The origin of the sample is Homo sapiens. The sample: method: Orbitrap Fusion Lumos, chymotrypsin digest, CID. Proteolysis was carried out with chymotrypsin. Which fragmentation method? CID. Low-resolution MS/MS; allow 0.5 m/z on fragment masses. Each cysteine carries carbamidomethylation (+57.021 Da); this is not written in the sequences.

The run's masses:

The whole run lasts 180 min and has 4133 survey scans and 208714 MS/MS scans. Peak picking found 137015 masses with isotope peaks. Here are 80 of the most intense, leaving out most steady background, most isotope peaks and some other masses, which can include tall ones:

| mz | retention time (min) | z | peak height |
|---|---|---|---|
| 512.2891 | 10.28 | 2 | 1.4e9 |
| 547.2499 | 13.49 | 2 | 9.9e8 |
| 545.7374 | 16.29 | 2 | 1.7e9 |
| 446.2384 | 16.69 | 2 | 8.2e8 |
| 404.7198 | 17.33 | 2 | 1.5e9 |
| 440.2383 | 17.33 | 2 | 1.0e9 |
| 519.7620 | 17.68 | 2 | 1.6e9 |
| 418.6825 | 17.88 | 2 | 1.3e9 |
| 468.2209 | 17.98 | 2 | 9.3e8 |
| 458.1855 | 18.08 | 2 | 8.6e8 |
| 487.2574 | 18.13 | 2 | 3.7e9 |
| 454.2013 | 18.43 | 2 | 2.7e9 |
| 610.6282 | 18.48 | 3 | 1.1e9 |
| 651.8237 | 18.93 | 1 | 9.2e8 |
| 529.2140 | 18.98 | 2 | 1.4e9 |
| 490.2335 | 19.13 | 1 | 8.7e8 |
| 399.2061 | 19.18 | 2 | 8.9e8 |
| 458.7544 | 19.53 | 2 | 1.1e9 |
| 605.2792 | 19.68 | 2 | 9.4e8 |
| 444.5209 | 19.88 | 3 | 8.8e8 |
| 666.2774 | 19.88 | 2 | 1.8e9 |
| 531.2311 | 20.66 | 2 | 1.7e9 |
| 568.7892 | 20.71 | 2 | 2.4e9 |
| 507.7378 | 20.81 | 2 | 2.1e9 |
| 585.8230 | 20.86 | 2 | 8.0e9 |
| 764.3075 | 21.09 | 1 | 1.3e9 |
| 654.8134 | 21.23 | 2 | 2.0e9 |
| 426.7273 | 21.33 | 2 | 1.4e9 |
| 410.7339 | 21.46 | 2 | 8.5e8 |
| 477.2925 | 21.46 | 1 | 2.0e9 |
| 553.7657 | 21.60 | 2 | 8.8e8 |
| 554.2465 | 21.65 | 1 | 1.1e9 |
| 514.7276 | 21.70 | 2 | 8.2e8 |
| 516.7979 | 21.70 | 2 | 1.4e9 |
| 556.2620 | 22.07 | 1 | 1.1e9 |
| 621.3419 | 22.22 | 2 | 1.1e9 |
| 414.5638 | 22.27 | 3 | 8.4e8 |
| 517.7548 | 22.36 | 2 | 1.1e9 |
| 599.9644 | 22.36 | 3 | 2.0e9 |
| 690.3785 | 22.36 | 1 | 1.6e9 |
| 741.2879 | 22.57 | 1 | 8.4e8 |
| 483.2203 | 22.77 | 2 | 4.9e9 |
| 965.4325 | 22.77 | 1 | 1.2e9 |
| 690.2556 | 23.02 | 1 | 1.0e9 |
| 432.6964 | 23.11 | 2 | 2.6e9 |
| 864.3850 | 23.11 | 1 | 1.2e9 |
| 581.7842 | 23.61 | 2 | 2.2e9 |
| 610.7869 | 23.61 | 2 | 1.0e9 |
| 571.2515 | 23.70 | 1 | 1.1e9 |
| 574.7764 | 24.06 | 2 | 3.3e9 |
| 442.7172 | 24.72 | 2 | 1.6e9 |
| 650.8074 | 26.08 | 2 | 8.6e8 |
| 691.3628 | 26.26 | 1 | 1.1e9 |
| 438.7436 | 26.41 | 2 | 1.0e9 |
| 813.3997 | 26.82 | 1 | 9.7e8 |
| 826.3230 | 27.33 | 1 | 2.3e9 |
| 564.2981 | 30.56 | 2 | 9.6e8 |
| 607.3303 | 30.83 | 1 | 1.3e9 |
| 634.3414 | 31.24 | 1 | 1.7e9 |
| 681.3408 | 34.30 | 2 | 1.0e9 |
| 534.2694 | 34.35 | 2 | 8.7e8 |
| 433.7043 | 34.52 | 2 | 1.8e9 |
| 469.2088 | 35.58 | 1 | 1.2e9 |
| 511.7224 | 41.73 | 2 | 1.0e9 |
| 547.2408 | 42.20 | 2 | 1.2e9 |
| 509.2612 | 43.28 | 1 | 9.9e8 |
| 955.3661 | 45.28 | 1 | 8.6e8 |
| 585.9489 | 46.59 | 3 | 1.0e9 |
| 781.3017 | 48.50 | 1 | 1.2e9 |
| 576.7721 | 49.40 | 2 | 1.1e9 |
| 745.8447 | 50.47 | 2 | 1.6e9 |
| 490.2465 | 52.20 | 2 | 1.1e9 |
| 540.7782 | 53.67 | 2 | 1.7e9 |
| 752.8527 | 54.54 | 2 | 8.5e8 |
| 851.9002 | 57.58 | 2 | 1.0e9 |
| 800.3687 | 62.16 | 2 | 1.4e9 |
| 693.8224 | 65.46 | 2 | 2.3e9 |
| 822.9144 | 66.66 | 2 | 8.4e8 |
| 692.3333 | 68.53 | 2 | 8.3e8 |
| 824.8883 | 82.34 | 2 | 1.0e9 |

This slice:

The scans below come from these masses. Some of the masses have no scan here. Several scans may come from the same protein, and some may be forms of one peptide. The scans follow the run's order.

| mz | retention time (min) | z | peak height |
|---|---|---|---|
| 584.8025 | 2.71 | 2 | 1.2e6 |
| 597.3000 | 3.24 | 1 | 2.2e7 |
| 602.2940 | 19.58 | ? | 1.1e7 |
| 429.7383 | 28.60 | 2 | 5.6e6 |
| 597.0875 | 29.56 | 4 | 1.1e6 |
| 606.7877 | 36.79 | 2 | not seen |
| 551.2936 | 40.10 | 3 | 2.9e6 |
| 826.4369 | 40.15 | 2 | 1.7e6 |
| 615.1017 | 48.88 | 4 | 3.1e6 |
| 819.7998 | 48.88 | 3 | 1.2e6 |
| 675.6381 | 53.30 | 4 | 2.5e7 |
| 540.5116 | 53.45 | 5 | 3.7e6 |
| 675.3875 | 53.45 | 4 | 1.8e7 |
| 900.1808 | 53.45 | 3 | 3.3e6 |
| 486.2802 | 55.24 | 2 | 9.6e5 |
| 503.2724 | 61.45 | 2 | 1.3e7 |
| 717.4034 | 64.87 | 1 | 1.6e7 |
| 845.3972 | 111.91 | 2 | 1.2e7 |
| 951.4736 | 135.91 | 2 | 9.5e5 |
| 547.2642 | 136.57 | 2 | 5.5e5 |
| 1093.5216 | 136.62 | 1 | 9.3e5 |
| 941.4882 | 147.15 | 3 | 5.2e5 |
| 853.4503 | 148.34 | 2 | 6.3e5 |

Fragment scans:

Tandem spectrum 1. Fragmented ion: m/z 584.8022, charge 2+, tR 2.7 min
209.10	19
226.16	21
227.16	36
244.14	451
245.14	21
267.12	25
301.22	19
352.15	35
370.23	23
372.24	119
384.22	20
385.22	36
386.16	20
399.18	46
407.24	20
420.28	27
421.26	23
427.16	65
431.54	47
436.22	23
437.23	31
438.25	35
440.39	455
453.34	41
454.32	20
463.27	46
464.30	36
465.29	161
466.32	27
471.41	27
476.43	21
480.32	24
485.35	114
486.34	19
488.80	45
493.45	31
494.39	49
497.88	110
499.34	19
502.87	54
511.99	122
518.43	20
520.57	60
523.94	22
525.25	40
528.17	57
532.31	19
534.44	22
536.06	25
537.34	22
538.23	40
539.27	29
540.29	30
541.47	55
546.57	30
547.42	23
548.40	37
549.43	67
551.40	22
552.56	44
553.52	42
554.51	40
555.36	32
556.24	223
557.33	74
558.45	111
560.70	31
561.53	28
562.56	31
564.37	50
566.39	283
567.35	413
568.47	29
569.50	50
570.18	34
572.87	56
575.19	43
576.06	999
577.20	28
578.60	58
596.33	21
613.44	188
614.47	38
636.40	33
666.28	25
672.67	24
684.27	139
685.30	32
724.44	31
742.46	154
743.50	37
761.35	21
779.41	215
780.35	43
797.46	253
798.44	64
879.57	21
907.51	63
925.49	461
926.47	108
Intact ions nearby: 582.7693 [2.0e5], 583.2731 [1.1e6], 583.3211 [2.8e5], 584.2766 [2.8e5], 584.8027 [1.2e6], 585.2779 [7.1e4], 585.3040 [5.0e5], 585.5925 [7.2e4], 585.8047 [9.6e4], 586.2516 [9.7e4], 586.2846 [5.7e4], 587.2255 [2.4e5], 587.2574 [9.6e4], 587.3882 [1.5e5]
Leading candidate: SSDHEKLKPQ (0.99)
Protein: Glutathione S-transferase Mu 3 (GSTM3, P21266)
Peak annotations: 576.06 precursor-H2O^2, 925.49 b8, 440.39 y7^2, 244.14 y2, 797.46 b7, 556.24 b5, 779.41 b7-H2O, 613.44 y5, 742.46 y6, 684.27 b6, 511.99 b9^2, 372.24 y3, 485.35 y4, 497.88 y8^2, 926.47 b8+i, 557.33 b5+i, 427.16 b4, 798.44 b7+i, 907.51 b8-H2O, 538.23 b5-H2O, 614.47 y5+i, 743.50 y6+i, 227.16 y2-NH3, 685.30 b6+i, 724.44 y6-H2O, 666.28 b6-H2O, 879.57 y7, 226.16 y2-H2O, 486.34 y4+i

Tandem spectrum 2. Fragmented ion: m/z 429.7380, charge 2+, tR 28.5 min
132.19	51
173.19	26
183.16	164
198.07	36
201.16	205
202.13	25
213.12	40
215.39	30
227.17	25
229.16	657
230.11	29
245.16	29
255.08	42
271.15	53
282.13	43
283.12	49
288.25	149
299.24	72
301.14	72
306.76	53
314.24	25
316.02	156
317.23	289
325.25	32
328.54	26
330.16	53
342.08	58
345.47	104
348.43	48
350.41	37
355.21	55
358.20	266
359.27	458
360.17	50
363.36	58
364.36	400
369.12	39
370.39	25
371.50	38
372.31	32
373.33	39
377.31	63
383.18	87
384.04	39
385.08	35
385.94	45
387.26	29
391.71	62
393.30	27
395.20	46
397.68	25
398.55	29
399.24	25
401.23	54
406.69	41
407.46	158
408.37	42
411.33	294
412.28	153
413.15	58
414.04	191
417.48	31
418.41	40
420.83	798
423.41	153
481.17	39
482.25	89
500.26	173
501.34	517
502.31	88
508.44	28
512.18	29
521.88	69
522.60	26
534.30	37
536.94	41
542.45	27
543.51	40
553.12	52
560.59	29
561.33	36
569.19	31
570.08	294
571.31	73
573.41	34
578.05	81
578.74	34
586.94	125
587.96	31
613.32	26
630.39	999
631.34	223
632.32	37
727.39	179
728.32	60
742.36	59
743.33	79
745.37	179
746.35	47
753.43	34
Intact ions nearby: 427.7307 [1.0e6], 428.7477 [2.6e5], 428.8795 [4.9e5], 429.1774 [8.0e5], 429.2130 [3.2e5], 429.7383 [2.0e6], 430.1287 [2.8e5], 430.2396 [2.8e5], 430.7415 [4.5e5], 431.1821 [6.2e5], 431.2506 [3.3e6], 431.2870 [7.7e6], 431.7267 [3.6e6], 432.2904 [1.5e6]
Leading candidate: LDEAAARL (0.99)
Protein: 6-phosphogluconolactonase (PGLS, O95336)
Peak annotations: 630.39 y6, 420.83 precursor-H2O^2, 229.16 b2, 501.34 y5, 359.27 y3, 364.36 b7^2 or y7-H2O^2, 358.20 b3, 631.34 y6+i, 201.16 a2, 745.37 y7, 727.39 b7, 500.26 b5, 288.25 y2, 482.25 b5-H2O, 502.31 y5+i, 330.16 a3, 132.19 y1, 360.17 y3+i, 746.35 y7+i, 613.32 y6-NH3

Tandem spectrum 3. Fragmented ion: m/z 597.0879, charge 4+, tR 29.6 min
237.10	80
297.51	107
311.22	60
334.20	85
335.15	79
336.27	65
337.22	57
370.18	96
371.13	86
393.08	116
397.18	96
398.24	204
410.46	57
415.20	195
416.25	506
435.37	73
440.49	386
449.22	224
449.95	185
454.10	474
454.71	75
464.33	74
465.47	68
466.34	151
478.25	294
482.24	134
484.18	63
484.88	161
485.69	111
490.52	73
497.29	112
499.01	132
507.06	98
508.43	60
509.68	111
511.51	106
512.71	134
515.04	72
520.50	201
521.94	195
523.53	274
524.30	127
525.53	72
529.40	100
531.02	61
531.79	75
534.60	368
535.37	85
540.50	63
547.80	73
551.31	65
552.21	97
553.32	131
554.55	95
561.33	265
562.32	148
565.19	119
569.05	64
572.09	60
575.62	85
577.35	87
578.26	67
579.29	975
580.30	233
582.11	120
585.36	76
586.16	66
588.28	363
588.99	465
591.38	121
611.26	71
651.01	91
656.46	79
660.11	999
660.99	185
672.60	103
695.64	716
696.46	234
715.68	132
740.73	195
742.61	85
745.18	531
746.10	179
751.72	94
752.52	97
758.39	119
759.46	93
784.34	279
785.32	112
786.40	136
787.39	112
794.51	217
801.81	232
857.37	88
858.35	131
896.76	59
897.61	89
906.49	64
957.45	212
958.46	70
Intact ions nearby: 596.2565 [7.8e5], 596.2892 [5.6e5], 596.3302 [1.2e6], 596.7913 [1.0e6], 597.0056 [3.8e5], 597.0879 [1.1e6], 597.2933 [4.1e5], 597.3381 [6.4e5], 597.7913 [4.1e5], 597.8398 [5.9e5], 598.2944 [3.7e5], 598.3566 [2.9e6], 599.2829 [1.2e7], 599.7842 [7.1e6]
Leading candidate: LQEREKIVAPISDSPKPPPQR (0.99)
Protein: 6-phosphogluconolactonase (PGLS, O95336)
Peak annotations: 660.11 y12^2, 695.64 y13^2, 745.18 y14^2, 454.10 y8^2, 440.49 y12^3, 534.60 b9^2 or y15^3, 740.73 b13^2, 499.01 b8^2, 497.29 y4, 897.61 b7, 656.46 b5, 611.26 y11^2, 906.49 y8, 896.76 b16^2

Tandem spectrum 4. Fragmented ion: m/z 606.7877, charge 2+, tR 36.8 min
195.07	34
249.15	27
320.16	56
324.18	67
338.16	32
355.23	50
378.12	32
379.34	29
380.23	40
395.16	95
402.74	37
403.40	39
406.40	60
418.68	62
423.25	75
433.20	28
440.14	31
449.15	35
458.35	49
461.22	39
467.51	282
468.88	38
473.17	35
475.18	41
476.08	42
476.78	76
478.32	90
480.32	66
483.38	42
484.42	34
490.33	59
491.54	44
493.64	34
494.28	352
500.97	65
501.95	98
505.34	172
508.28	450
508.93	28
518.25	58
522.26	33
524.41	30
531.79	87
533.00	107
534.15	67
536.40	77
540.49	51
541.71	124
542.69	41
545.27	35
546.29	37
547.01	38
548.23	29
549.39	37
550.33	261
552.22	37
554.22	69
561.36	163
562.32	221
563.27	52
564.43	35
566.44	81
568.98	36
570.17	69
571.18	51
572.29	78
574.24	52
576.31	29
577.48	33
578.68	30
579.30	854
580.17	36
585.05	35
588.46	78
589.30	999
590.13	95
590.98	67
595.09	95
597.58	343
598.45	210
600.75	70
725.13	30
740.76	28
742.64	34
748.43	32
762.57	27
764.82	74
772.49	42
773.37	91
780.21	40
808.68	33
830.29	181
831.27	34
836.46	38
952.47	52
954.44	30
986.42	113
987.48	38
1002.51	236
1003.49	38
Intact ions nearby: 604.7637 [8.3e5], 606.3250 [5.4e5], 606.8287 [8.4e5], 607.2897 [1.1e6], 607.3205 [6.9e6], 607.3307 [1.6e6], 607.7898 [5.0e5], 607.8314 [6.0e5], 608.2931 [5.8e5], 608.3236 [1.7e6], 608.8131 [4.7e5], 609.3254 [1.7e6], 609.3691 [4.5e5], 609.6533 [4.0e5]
Leading candidate: ILGVGPDGHTCS (0.99)
Protein: 6-phosphogluconolactonase (PGLS, O95336)
Peak annotations: 597.58 precursor-H2O^2, 550.33 y11^2, 830.29 y8, 561.36 y5, 986.42 y10, 773.37 y7, 987.48 y10+i, 831.27 y8+i

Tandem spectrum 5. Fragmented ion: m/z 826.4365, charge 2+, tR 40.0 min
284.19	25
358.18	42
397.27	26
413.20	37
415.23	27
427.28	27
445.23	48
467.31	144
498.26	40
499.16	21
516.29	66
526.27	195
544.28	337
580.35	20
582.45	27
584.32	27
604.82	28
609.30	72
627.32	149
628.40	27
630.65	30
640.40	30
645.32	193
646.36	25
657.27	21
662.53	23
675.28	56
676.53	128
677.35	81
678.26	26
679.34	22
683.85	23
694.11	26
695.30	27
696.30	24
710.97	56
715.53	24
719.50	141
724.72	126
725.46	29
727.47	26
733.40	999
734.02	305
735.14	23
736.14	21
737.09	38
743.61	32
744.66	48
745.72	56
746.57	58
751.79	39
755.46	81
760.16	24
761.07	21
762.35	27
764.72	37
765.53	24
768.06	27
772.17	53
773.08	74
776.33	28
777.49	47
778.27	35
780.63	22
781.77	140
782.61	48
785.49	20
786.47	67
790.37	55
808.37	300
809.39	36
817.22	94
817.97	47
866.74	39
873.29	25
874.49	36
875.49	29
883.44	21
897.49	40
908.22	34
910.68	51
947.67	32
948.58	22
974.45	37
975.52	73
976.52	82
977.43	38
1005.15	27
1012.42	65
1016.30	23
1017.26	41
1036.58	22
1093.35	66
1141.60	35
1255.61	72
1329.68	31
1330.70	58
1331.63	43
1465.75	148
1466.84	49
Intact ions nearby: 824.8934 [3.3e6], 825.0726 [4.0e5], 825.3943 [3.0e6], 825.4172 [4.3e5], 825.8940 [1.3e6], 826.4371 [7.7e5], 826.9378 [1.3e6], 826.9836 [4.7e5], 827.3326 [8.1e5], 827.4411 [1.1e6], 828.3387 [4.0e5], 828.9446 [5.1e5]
Leading candidate: KRILEDQEENPLPA (0.99)
Protein: 6-phosphogluconolactonase (PGLS, O95336)
Peak annotations: 733.40 b12^2, 1465.75 b12, 781.77 b13^2, 817.22 precursor-H2O^2, 755.46 b6, 1255.61 b10, 1466.84 b12+i, 897.49 y8, 1141.60 b9, 727.47 a6, 397.27 y4, 883.44 b7

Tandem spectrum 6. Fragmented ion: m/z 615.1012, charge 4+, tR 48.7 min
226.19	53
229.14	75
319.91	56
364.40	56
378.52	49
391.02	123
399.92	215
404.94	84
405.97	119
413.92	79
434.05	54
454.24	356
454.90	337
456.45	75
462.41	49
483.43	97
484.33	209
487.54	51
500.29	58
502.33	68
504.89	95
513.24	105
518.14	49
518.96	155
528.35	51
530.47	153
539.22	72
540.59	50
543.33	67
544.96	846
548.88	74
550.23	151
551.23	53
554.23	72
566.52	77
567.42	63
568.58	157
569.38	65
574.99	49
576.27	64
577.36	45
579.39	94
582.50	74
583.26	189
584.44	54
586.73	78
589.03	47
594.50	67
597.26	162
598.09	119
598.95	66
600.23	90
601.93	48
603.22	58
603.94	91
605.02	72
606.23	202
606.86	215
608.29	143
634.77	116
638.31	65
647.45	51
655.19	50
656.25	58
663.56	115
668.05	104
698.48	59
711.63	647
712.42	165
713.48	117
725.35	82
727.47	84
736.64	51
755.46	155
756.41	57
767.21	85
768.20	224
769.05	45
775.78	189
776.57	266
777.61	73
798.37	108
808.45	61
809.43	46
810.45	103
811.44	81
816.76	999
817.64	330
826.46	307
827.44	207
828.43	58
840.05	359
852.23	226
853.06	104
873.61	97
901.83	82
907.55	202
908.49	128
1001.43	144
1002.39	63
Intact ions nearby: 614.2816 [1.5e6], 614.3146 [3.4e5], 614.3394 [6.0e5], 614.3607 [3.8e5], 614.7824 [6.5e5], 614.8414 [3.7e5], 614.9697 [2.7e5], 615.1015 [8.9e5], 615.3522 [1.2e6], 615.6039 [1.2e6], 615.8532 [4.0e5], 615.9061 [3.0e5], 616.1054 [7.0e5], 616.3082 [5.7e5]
Leading candidate: EREKIVAPISDSPKPPPQRVTL (0.99)
Protein: 6-phosphogluconolactonase (PGLS, O95336)
Peak annotations: 816.76 y15^2, 544.96 y15^3, 711.63 y13^2, 454.24 y8^2, 826.46 b7, 852.23 y16^2, 768.20 y14^2, 827.44 b7+i, 907.55 y8, 568.58 y16^3, 755.46 b6, 550.23 b15^3, 908.49 y8+i, 405.97 y7^2, 663.56 b12^2, 668.05 y12^2, 810.45 y7, 901.83 y17^2, 543.33 b4, 656.25 b5, 756.41 b6+i

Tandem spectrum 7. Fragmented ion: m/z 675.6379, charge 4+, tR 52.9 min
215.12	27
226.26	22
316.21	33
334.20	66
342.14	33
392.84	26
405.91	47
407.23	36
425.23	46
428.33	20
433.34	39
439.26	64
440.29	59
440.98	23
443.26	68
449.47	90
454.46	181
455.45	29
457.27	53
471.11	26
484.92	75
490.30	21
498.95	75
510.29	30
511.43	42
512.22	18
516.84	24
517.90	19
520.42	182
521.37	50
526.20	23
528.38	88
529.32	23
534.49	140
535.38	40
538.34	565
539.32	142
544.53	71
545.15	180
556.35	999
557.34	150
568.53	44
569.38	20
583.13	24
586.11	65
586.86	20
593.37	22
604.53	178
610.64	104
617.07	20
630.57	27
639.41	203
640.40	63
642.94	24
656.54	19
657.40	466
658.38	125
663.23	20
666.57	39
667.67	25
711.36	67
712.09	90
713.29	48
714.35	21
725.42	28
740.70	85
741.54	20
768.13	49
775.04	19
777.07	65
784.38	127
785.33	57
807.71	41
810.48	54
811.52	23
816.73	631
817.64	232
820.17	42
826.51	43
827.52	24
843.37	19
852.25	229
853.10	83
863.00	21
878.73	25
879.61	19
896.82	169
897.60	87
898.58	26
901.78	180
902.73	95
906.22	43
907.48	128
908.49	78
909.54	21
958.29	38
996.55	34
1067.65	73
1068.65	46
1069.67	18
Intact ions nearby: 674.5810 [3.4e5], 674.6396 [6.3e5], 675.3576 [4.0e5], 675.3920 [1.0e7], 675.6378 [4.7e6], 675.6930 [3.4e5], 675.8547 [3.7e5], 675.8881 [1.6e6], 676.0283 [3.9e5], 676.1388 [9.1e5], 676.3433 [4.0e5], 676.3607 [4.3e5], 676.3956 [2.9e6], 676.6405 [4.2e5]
Leading candidate: LQEREKIVAPISDSPKPPPQRVTL as its M+1 isotope (0.99)
Protein: 6-phosphogluconolactonase (PGLS, O95336)
Peak annotations: 816.73 y15^2, 852.25 y16^2, 454.46 y8^2, 901.78 y17^2, 896.82 b16^2, 534.49 b9^2, 907.48 y8, 784.38 b6, 610.64 y11^2, 449.47 b7^2, 740.70 b13^2, 908.49 y8+i, 1067.65 b9, 785.33 b6+i, 810.48 y7, 1068.65 b9+i, 996.55 b8, 811.52 y7+i

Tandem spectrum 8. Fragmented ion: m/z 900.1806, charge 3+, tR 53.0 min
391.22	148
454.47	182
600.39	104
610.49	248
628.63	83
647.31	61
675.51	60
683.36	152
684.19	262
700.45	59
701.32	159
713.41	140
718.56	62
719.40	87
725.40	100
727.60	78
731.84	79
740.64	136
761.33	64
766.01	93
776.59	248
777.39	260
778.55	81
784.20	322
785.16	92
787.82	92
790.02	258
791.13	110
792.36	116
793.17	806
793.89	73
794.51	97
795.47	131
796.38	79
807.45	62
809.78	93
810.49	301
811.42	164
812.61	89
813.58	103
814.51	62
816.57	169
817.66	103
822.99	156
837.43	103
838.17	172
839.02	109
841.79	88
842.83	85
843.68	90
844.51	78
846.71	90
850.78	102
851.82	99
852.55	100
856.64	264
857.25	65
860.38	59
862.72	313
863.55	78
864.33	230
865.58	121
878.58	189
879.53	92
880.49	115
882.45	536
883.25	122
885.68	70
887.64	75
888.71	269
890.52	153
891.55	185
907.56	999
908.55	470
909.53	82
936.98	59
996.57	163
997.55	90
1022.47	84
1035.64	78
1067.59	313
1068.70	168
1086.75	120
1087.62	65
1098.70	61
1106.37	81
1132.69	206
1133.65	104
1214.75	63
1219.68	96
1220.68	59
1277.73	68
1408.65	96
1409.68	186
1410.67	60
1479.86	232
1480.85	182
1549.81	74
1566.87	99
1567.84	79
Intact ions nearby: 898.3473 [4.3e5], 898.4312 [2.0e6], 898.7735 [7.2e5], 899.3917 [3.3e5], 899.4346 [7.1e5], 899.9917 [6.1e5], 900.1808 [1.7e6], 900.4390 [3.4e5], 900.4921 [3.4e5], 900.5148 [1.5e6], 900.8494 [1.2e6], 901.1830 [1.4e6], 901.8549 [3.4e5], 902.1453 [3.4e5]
Relative to scan 6, this peptide measures about 241.14 Da heavier. Shared peaks include that scan's y7, y8, y8^2 and y15^2. Moved by the same mass, divided by the ion's charge: scan 6's b6 to 996.57 (b8 here), b7 to 1067.59 (b9 here), b12^2 to 784.20 (b14^2 here).
Leading candidate: LQEREKIVAPISDSPKPPPQRVTL (0.99)
Protein: 6-phosphogluconolactonase (PGLS, O95336)
Peak annotations: 907.56 y8, 908.55 y8+i, 784.20 b14^2, 1067.59 b9, 862.72 y23^3, 810.49 y7, 610.49 y11^2, 1479.86 b13, 1132.69 y10, 454.47 y8^2, 1480.85 b13+i, 816.57 y15^2, 1068.70 b9+i, 811.42 y7+i, 996.57 b8, 890.52 y8-NH3, 683.36 b12^2, 713.41 y6, 740.64 b13^2, 1086.75 y20^2, 880.49 b7-NH3, 1133.65 y10+i, 1566.87 b14, 1219.68 y11, 997.55 b8+i, 1106.37 b20^2, 1567.84 b14+i, 1035.64 y9, 887.64 b16-H2O^2, 1549.81 b14-NH3, 1277.73 b11, 807.45 y15-H2O^2, 1220.68 y11+i

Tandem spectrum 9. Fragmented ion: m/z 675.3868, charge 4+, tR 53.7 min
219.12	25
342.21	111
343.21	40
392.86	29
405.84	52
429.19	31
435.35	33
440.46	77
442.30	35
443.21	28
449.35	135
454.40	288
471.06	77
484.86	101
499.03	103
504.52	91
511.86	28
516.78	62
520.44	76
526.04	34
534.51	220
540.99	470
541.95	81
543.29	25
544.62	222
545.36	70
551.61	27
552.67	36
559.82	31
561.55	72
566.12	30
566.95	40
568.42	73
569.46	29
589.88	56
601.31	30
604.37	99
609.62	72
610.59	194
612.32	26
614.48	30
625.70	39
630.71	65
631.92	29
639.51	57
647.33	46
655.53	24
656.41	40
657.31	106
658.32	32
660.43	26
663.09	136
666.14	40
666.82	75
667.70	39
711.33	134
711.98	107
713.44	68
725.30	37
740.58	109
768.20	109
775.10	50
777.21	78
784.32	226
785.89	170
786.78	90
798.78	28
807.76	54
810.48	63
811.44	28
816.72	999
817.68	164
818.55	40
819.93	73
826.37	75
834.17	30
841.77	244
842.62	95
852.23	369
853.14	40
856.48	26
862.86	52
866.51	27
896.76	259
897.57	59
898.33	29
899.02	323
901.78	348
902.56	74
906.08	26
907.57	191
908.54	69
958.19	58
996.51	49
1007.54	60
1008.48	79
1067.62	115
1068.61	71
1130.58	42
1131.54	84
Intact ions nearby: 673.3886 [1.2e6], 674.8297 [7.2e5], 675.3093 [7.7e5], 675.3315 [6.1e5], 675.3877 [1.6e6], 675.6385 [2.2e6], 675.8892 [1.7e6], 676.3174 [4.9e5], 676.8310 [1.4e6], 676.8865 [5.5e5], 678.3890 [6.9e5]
The same neutral mass as scan 8, at another charge. Recurring here: scan 8's b9, b13^2, y6, y7, y8, y8^2, y11^2 and y15^2.
Leading candidate: LQEREKIVAPISDSPKPPPQRVTL (0.99)
Protein: 6-phosphogluconolactonase (PGLS, O95336)
Peak annotations: 816.72 y15^2, 852.23 y16^2, 901.78 y17^2, 454.40 y8^2, 896.76 b16^2, 784.32 b6 or b14^2, 534.51 b9^2, 610.59 y11^2, 907.57 y8, 663.09 b18^3, 449.35 b7^2, 711.33 y13^2, 1067.62 b9, 740.58 b13^2, 768.20 y14^2, 499.03 b8^2, 1068.61 b9+i, 908.54 y8+i, 713.44 y6, 810.48 y7, 996.51 b8, 656.41 b5, 811.44 y7+i

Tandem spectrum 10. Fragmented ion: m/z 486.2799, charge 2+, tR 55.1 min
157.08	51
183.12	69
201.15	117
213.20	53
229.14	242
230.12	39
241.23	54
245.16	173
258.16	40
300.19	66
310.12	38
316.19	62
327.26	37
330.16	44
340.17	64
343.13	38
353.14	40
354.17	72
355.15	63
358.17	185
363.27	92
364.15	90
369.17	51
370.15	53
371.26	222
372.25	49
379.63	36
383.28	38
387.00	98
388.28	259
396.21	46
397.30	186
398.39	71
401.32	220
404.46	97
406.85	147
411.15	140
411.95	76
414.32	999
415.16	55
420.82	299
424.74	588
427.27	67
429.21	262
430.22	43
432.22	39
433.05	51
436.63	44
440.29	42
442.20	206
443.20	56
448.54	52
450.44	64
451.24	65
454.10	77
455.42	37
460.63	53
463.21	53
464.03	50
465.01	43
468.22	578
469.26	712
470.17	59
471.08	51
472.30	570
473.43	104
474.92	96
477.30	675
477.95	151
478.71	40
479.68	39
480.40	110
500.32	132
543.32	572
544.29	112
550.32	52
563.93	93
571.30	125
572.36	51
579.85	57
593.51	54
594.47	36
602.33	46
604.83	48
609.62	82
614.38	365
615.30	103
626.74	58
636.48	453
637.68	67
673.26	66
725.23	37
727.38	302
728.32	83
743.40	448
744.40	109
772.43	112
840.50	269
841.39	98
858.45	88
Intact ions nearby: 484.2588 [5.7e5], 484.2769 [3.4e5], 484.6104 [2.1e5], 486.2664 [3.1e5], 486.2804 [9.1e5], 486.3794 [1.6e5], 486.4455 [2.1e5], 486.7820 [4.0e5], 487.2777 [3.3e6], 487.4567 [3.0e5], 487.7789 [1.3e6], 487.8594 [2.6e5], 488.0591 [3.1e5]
Against scan 2, this peptide measures about 113.08 Da heavier. Shared peaks include scan 2's b2, b3, b5 and b7. Moved by the same mass: scan 2's y1 to 245.16 (y2 here), y2 to 401.32 (y3 here), y3 to 472.30 (y4 here), y5 to 614.38 (y6 here), y6 to 743.40 (y7 here).
Leading candidate: LDEAAARLL (0.99)
Protein: 6-phosphogluconolactonase (PGLS, O95336)
Peak annotations: 477.30 precursor-H2O^2, 543.32 y5, 472.30 y4, 743.40 y7, 614.38 y6, 727.38 b7, 420.82 b8^2 or y8-H2O^2, 840.50 b8, 429.21 b4, 229.14 b2, 401.32 y3, 358.17 b3, 245.16 y2, 411.15 b4-H2O, 500.32 b5, 571.30 b6, 201.15 a2, 544.29 y5+i, 744.40 y7+i, 473.43 y4+i, 615.30 y6+i, 841.39 b8+i, 858.45 y8, 728.32 b7+i, 340.17 b3-H2O, 572.36 b6+i, 330.16 a3, 430.22 b4+i, 383.28 y3-H2O

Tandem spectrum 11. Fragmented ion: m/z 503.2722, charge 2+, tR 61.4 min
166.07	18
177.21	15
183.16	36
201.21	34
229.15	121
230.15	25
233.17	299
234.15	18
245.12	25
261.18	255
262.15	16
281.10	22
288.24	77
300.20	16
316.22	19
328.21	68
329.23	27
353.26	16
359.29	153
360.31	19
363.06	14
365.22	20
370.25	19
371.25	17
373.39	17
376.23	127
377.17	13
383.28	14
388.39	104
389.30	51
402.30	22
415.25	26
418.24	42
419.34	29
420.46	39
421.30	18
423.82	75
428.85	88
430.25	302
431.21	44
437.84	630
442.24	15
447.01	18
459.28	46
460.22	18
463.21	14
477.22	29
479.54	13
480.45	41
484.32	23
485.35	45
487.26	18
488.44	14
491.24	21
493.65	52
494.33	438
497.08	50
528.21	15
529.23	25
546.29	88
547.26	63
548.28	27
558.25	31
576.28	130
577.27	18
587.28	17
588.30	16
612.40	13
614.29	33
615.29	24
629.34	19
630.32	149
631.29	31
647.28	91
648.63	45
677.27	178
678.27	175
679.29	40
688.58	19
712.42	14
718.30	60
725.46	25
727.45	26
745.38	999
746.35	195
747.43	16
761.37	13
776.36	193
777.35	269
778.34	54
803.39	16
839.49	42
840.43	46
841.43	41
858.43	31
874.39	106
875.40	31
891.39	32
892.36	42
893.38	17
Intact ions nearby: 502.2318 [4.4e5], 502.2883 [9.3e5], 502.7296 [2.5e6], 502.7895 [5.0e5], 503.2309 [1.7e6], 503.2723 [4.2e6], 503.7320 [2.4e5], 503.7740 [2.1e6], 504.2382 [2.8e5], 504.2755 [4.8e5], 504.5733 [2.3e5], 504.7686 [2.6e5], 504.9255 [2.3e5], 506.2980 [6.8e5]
Compared with scan 2, this peptide measures about 147.07 Da heavier. Shared peaks include that scan's y2, y3, y6 and y7. Shifted by that mass: that scan's b2 to 376.23 (b3 here), b5 to 647.28 (b6 here), b7 to 874.39 (b8 here).
Leading candidate: FLDEAAARL (0.95)
Protein: 6-phosphogluconolactonase (PGLS, O95336)
Peak annotations: 745.38 y7, 437.84 b8^2, 494.33 precursor-H2O^2, 430.25 y4, 233.17 a2, 261.18 b2, 746.35 y7+i, 359.29 y3, 630.32 y6, 576.28 b5, 376.23 b3, 874.39 b8, 647.28 b6, 288.24 y2, 718.30 b7, 840.43 y8-H2O, 431.21 y4+i, 858.43 y8, 875.40 b8+i, 631.29 y6+i, 558.25 b5-H2O, 477.22 a4, 727.45 y7-H2O, 484.32 y5-NH3, 360.31 y3+i, 577.27 b5+i, 377.17 b3+i

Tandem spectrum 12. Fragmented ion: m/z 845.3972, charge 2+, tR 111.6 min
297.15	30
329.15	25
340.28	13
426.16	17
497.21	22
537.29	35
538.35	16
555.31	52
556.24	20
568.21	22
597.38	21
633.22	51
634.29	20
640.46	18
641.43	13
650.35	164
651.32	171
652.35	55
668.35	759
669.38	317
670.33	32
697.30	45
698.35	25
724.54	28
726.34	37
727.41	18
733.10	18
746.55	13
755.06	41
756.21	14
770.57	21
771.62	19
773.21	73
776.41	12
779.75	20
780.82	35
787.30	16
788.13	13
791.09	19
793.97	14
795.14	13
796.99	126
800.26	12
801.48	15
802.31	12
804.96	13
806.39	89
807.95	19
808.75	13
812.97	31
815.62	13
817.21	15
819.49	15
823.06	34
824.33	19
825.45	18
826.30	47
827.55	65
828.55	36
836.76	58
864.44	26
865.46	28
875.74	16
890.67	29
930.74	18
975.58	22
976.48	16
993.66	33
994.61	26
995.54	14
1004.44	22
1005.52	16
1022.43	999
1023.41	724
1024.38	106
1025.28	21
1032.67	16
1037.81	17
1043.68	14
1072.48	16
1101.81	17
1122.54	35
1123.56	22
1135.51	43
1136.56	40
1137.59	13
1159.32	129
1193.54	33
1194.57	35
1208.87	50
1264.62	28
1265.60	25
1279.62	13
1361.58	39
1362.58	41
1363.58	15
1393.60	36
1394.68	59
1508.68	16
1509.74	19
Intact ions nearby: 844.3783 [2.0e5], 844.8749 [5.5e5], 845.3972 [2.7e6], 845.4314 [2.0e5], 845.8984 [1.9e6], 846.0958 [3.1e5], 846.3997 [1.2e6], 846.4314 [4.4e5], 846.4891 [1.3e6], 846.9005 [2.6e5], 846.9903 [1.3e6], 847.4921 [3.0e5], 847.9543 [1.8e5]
Leading candidate: TINPELPVEEAAEDY (0.99)
Protein: 6-phosphogluconolactonase (PGLS, O95336)
Peak annotations: 1022.43 y9, 668.35 b6, 1023.41 y9+i, 669.38 b6+i, 651.32 b6-NH3, 650.35 b6-H2O, 652.35 b6-NH3+i, 555.31 b5, 826.30 y7, 697.30 y6, 1135.51 y10, 1362.58 y12+i, 1361.58 y12, 1393.60 b13, 1122.54 b10, 537.29 b5-H2O, 1193.54 b11, 993.66 b9, 297.15 y2, 864.44 b8, 994.61 b9+i, 329.15 b3, 698.35 y6+i, 568.21 y5, 1004.44 y9-H2O, 1123.56 b10+i, 975.58 b9-H2O, 497.21 y4, 556.24 b5+i, 1005.52 y9-H2O+i

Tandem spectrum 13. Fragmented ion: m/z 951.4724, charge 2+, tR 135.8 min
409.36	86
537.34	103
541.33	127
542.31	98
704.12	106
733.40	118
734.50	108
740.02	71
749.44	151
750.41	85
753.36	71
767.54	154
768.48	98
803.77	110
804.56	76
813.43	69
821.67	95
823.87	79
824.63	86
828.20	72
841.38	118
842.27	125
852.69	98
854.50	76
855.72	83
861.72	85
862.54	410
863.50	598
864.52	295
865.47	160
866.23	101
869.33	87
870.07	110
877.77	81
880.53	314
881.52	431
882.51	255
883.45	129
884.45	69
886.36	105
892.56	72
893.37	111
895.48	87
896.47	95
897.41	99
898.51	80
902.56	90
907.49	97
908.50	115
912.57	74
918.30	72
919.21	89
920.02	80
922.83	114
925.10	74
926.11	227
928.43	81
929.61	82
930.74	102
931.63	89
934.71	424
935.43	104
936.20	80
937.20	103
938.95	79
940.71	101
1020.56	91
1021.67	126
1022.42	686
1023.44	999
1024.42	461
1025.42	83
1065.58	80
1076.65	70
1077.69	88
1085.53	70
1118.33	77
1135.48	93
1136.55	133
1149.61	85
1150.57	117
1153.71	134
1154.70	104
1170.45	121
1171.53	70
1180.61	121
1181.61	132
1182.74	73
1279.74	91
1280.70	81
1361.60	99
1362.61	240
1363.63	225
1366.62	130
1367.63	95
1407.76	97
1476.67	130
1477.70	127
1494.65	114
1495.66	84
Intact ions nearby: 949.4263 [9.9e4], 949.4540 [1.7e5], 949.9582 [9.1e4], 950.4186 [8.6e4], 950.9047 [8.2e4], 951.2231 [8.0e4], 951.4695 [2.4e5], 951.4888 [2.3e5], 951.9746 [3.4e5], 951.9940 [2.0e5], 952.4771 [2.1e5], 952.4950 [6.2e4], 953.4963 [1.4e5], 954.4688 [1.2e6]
Against scan 12, the neutral mass is about 212.15 Da heavier. Shared peaks include scan 12's y9, y10 and y12. Moved by the same mass: that scan's b3 to 541.33 (b5 here), b5 to 767.54 (b7 here), b6 to 880.53 (b8 here), b8 to 1076.65 (b10 here).
Leading candidate: VITINPELPVEEAAEDY (0.90)
Protein: 6-phosphogluconolactonase (PGLS, O95336)
Peak annotations: 1022.42 y9, 863.50 b8-NH3, 862.54 b8-H2O, 880.53 b8, 864.52 b8-NH3+i, 767.54 b7, 749.44 b7-H2O, 541.33 b5, 1361.60 y12, 768.48 b7+i, 1135.48 y10, 409.36 b4-H2O, 1076.65 b10

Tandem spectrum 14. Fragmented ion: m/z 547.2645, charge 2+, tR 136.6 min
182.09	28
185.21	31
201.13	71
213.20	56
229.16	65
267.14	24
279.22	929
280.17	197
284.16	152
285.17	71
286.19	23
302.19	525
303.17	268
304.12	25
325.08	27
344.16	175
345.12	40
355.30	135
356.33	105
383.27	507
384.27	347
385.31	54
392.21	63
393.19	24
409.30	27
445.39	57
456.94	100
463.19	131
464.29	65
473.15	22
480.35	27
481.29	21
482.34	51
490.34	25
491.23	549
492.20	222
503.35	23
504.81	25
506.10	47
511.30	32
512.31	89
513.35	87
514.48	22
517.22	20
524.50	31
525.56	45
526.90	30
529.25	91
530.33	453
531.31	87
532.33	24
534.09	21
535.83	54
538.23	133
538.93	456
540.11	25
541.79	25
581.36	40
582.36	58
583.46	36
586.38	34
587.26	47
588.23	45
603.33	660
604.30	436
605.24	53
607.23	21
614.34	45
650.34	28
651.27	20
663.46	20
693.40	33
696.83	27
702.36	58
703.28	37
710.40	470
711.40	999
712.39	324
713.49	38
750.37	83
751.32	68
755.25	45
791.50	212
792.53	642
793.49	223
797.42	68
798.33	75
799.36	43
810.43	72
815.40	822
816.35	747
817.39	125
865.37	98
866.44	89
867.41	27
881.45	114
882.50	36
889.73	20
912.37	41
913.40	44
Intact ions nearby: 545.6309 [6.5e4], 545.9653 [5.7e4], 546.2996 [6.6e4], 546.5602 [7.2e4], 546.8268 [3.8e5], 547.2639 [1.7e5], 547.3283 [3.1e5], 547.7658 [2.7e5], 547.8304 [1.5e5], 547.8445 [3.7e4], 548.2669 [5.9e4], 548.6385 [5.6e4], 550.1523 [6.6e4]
Leading candidate: DLDFPNLPY (0.99)
Protein: Glutathione S-transferase Mu 3 (GSTM3, P21266)
Peak annotations: 279.22 y2, 815.40 b7, 603.33 y5, 491.23 b4, 492.20 b4+i, 344.16 b3, 538.23 precursor-H2O^2, 463.19 a4, 865.37 y7, 750.37 y6, 798.33 b7-NH3, 201.13 a2, 797.42 b7-H2O, 229.16 b2, 392.21 y3, 702.36 b6, 799.36 b7-NH3+i, 912.37 b8, 182.09 y1, 393.19 y3+i, 473.15 b4-H2O

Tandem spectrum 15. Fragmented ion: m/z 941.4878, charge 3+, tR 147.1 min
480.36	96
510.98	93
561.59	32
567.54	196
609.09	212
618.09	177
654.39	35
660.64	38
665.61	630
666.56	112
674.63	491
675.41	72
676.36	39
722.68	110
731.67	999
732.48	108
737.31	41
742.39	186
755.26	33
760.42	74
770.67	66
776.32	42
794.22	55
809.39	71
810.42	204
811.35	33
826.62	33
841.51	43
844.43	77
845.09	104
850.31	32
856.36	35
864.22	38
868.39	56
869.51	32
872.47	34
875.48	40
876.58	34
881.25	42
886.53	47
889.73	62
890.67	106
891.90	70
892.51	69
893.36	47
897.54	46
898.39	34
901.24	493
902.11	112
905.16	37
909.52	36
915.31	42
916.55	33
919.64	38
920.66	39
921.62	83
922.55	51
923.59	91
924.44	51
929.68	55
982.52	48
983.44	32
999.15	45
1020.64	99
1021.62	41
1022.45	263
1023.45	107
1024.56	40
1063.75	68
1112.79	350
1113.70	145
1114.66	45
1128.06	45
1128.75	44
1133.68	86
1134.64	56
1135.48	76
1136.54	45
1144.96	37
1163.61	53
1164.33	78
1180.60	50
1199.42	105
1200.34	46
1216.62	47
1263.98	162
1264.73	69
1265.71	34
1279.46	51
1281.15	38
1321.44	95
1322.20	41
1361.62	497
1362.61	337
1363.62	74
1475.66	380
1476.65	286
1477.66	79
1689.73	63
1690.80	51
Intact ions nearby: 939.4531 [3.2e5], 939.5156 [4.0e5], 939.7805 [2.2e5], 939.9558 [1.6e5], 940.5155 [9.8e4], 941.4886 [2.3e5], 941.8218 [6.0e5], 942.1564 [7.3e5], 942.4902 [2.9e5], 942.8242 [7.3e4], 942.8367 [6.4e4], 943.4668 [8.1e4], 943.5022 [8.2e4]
Compared with scan 13, this peptide measures about 920.51 Da heavier. The peaks in common include that scan's y9, y10 and y12.
Leading candidate: RLPIPESQVITINPELPVEEAAEDY (0.99)
Protein: 6-phosphogluconolactonase (PGLS, O95336)
Peak annotations: 731.67 b13^2, 665.61 b12-H2O^2, 1361.62 y12, 901.24 b16^2, 674.63 b12^2, 1475.66 y13, 1362.61 y12+i, 1476.65 y13+i, 1022.45 y9, 567.54 b10^2, 618.09 b11^2, 1263.98 b23^2, 722.68 b13-H2O^2, 1023.45 y9+i, 1199.42 b22^2, 1020.64 b9, 480.36 b4, 1321.44 b24^2, 510.98 b9^2, 1133.68 b10, 921.62 b8, 844.43 b15^2, 1135.48 y10, 1063.75 b19^2, 1689.73 y15, 1134.64 b10+i, 1690.80 y15+i, 922.55 b8+i, 1136.54 y10+i, 999.15 b18^2, 1021.62 b9+i

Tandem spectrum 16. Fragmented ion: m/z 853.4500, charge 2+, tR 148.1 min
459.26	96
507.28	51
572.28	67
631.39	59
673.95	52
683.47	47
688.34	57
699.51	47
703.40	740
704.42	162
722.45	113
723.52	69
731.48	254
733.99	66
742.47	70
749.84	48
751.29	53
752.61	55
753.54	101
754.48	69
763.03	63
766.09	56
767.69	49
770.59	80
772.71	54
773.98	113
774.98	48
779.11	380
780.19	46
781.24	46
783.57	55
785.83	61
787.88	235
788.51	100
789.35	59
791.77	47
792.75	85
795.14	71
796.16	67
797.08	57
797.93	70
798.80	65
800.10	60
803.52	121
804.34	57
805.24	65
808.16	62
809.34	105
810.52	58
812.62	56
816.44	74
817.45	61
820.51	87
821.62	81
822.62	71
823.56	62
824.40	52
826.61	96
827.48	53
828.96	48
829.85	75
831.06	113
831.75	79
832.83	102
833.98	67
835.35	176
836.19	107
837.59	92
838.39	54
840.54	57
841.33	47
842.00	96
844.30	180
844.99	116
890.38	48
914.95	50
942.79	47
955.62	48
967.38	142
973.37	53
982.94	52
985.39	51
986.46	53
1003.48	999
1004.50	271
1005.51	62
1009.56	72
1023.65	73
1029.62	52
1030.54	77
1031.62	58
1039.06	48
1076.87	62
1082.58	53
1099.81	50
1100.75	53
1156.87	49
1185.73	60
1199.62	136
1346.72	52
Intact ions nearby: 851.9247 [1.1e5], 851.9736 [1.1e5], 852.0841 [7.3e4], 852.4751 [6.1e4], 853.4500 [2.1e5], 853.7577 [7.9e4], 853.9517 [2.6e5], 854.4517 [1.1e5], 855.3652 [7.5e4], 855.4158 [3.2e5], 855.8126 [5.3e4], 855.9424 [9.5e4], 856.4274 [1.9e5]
Leading candidate: RQAFQGDSIPVFDLL (0.99)
Protein: 6-phosphogluconolactonase (PGLS, O95336)
Peak annotations: 1003.48 b9, 703.40 y6, 779.11 b14-H2O^2, 1004.50 b9+i, 731.48 b13^2, 787.88 b14^2, 844.30 precursor-H2O^2, 704.42 y6+i, 1199.62 b11, 803.52 b7, 816.44 y7, 631.39 b5, 688.34 b6, 804.34 b7+i, 1082.58 b10-H2O, 986.46 b9-NH3, 1346.72 b12, 507.28 y4, 985.39 b9-H2O, 890.38 b8

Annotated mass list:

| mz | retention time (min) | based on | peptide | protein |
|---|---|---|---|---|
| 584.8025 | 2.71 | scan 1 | SSDHEKLKPQ | GSTM3 |
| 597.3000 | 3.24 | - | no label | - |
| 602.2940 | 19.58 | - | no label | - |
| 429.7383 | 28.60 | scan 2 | LDEAAARL | PGLS |
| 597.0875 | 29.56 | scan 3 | LQEREKIVAPISDSPKPPPQR | PGLS |
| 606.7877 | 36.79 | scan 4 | ILGVGPDGHTCS | PGLS |
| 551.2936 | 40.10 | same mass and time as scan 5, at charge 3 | KRILEDQEENPLPA | PGLS |
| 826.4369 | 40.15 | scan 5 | KRILEDQEENPLPA | PGLS |
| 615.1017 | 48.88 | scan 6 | EREKIVAPISDSPKPPPQRVTL | PGLS |
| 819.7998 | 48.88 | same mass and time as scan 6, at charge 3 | EREKIVAPISDSPKPPPQRVTL | PGLS |
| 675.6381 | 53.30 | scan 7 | LQEREKIVAPISDSPKPPPQRVTL as its M+1 isotope | PGLS |
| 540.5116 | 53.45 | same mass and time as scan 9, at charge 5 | LQEREKIVAPISDSPKPPPQRVTL | PGLS |
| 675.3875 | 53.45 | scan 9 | LQEREKIVAPISDSPKPPPQRVTL | PGLS |
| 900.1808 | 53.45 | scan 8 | LQEREKIVAPISDSPKPPPQRVTL | PGLS |
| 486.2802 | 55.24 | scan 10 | LDEAAARLL | PGLS |
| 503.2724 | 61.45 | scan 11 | FLDEAAARL | PGLS |
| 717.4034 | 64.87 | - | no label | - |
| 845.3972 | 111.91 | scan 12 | TINPELPVEEAAEDY | PGLS |
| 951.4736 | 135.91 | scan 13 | VITINPELPVEEAAEDY | PGLS |
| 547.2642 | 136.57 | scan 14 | DLDFPNLPY | GSTM3 |
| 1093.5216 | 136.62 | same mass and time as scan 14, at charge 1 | DLDFPNLPY | GSTM3 |
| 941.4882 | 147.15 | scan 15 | RLPIPESQVITINPELPVEEAAEDY | PGLS |
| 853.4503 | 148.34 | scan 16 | RQAFQGDSIPVFDLL | PGLS |

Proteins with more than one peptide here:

- Scans 1 and 14: 2 peptides of Glutathione S-transferase Mu 3 (GSTM3, P21266). These scans cover residues 58-66 and 121-130 of its 225 residues.
- Scans 2, 3, 4, 5, 6, 7, 8, 9, 10, 11, 12, 13, 15 and 16: 12 peptides of 6-phosphogluconolactonase (PGLS, O95336). These scans cover residues 102-126, 131-157, 165-188, 213-226 and 239-248 of its 258 residues.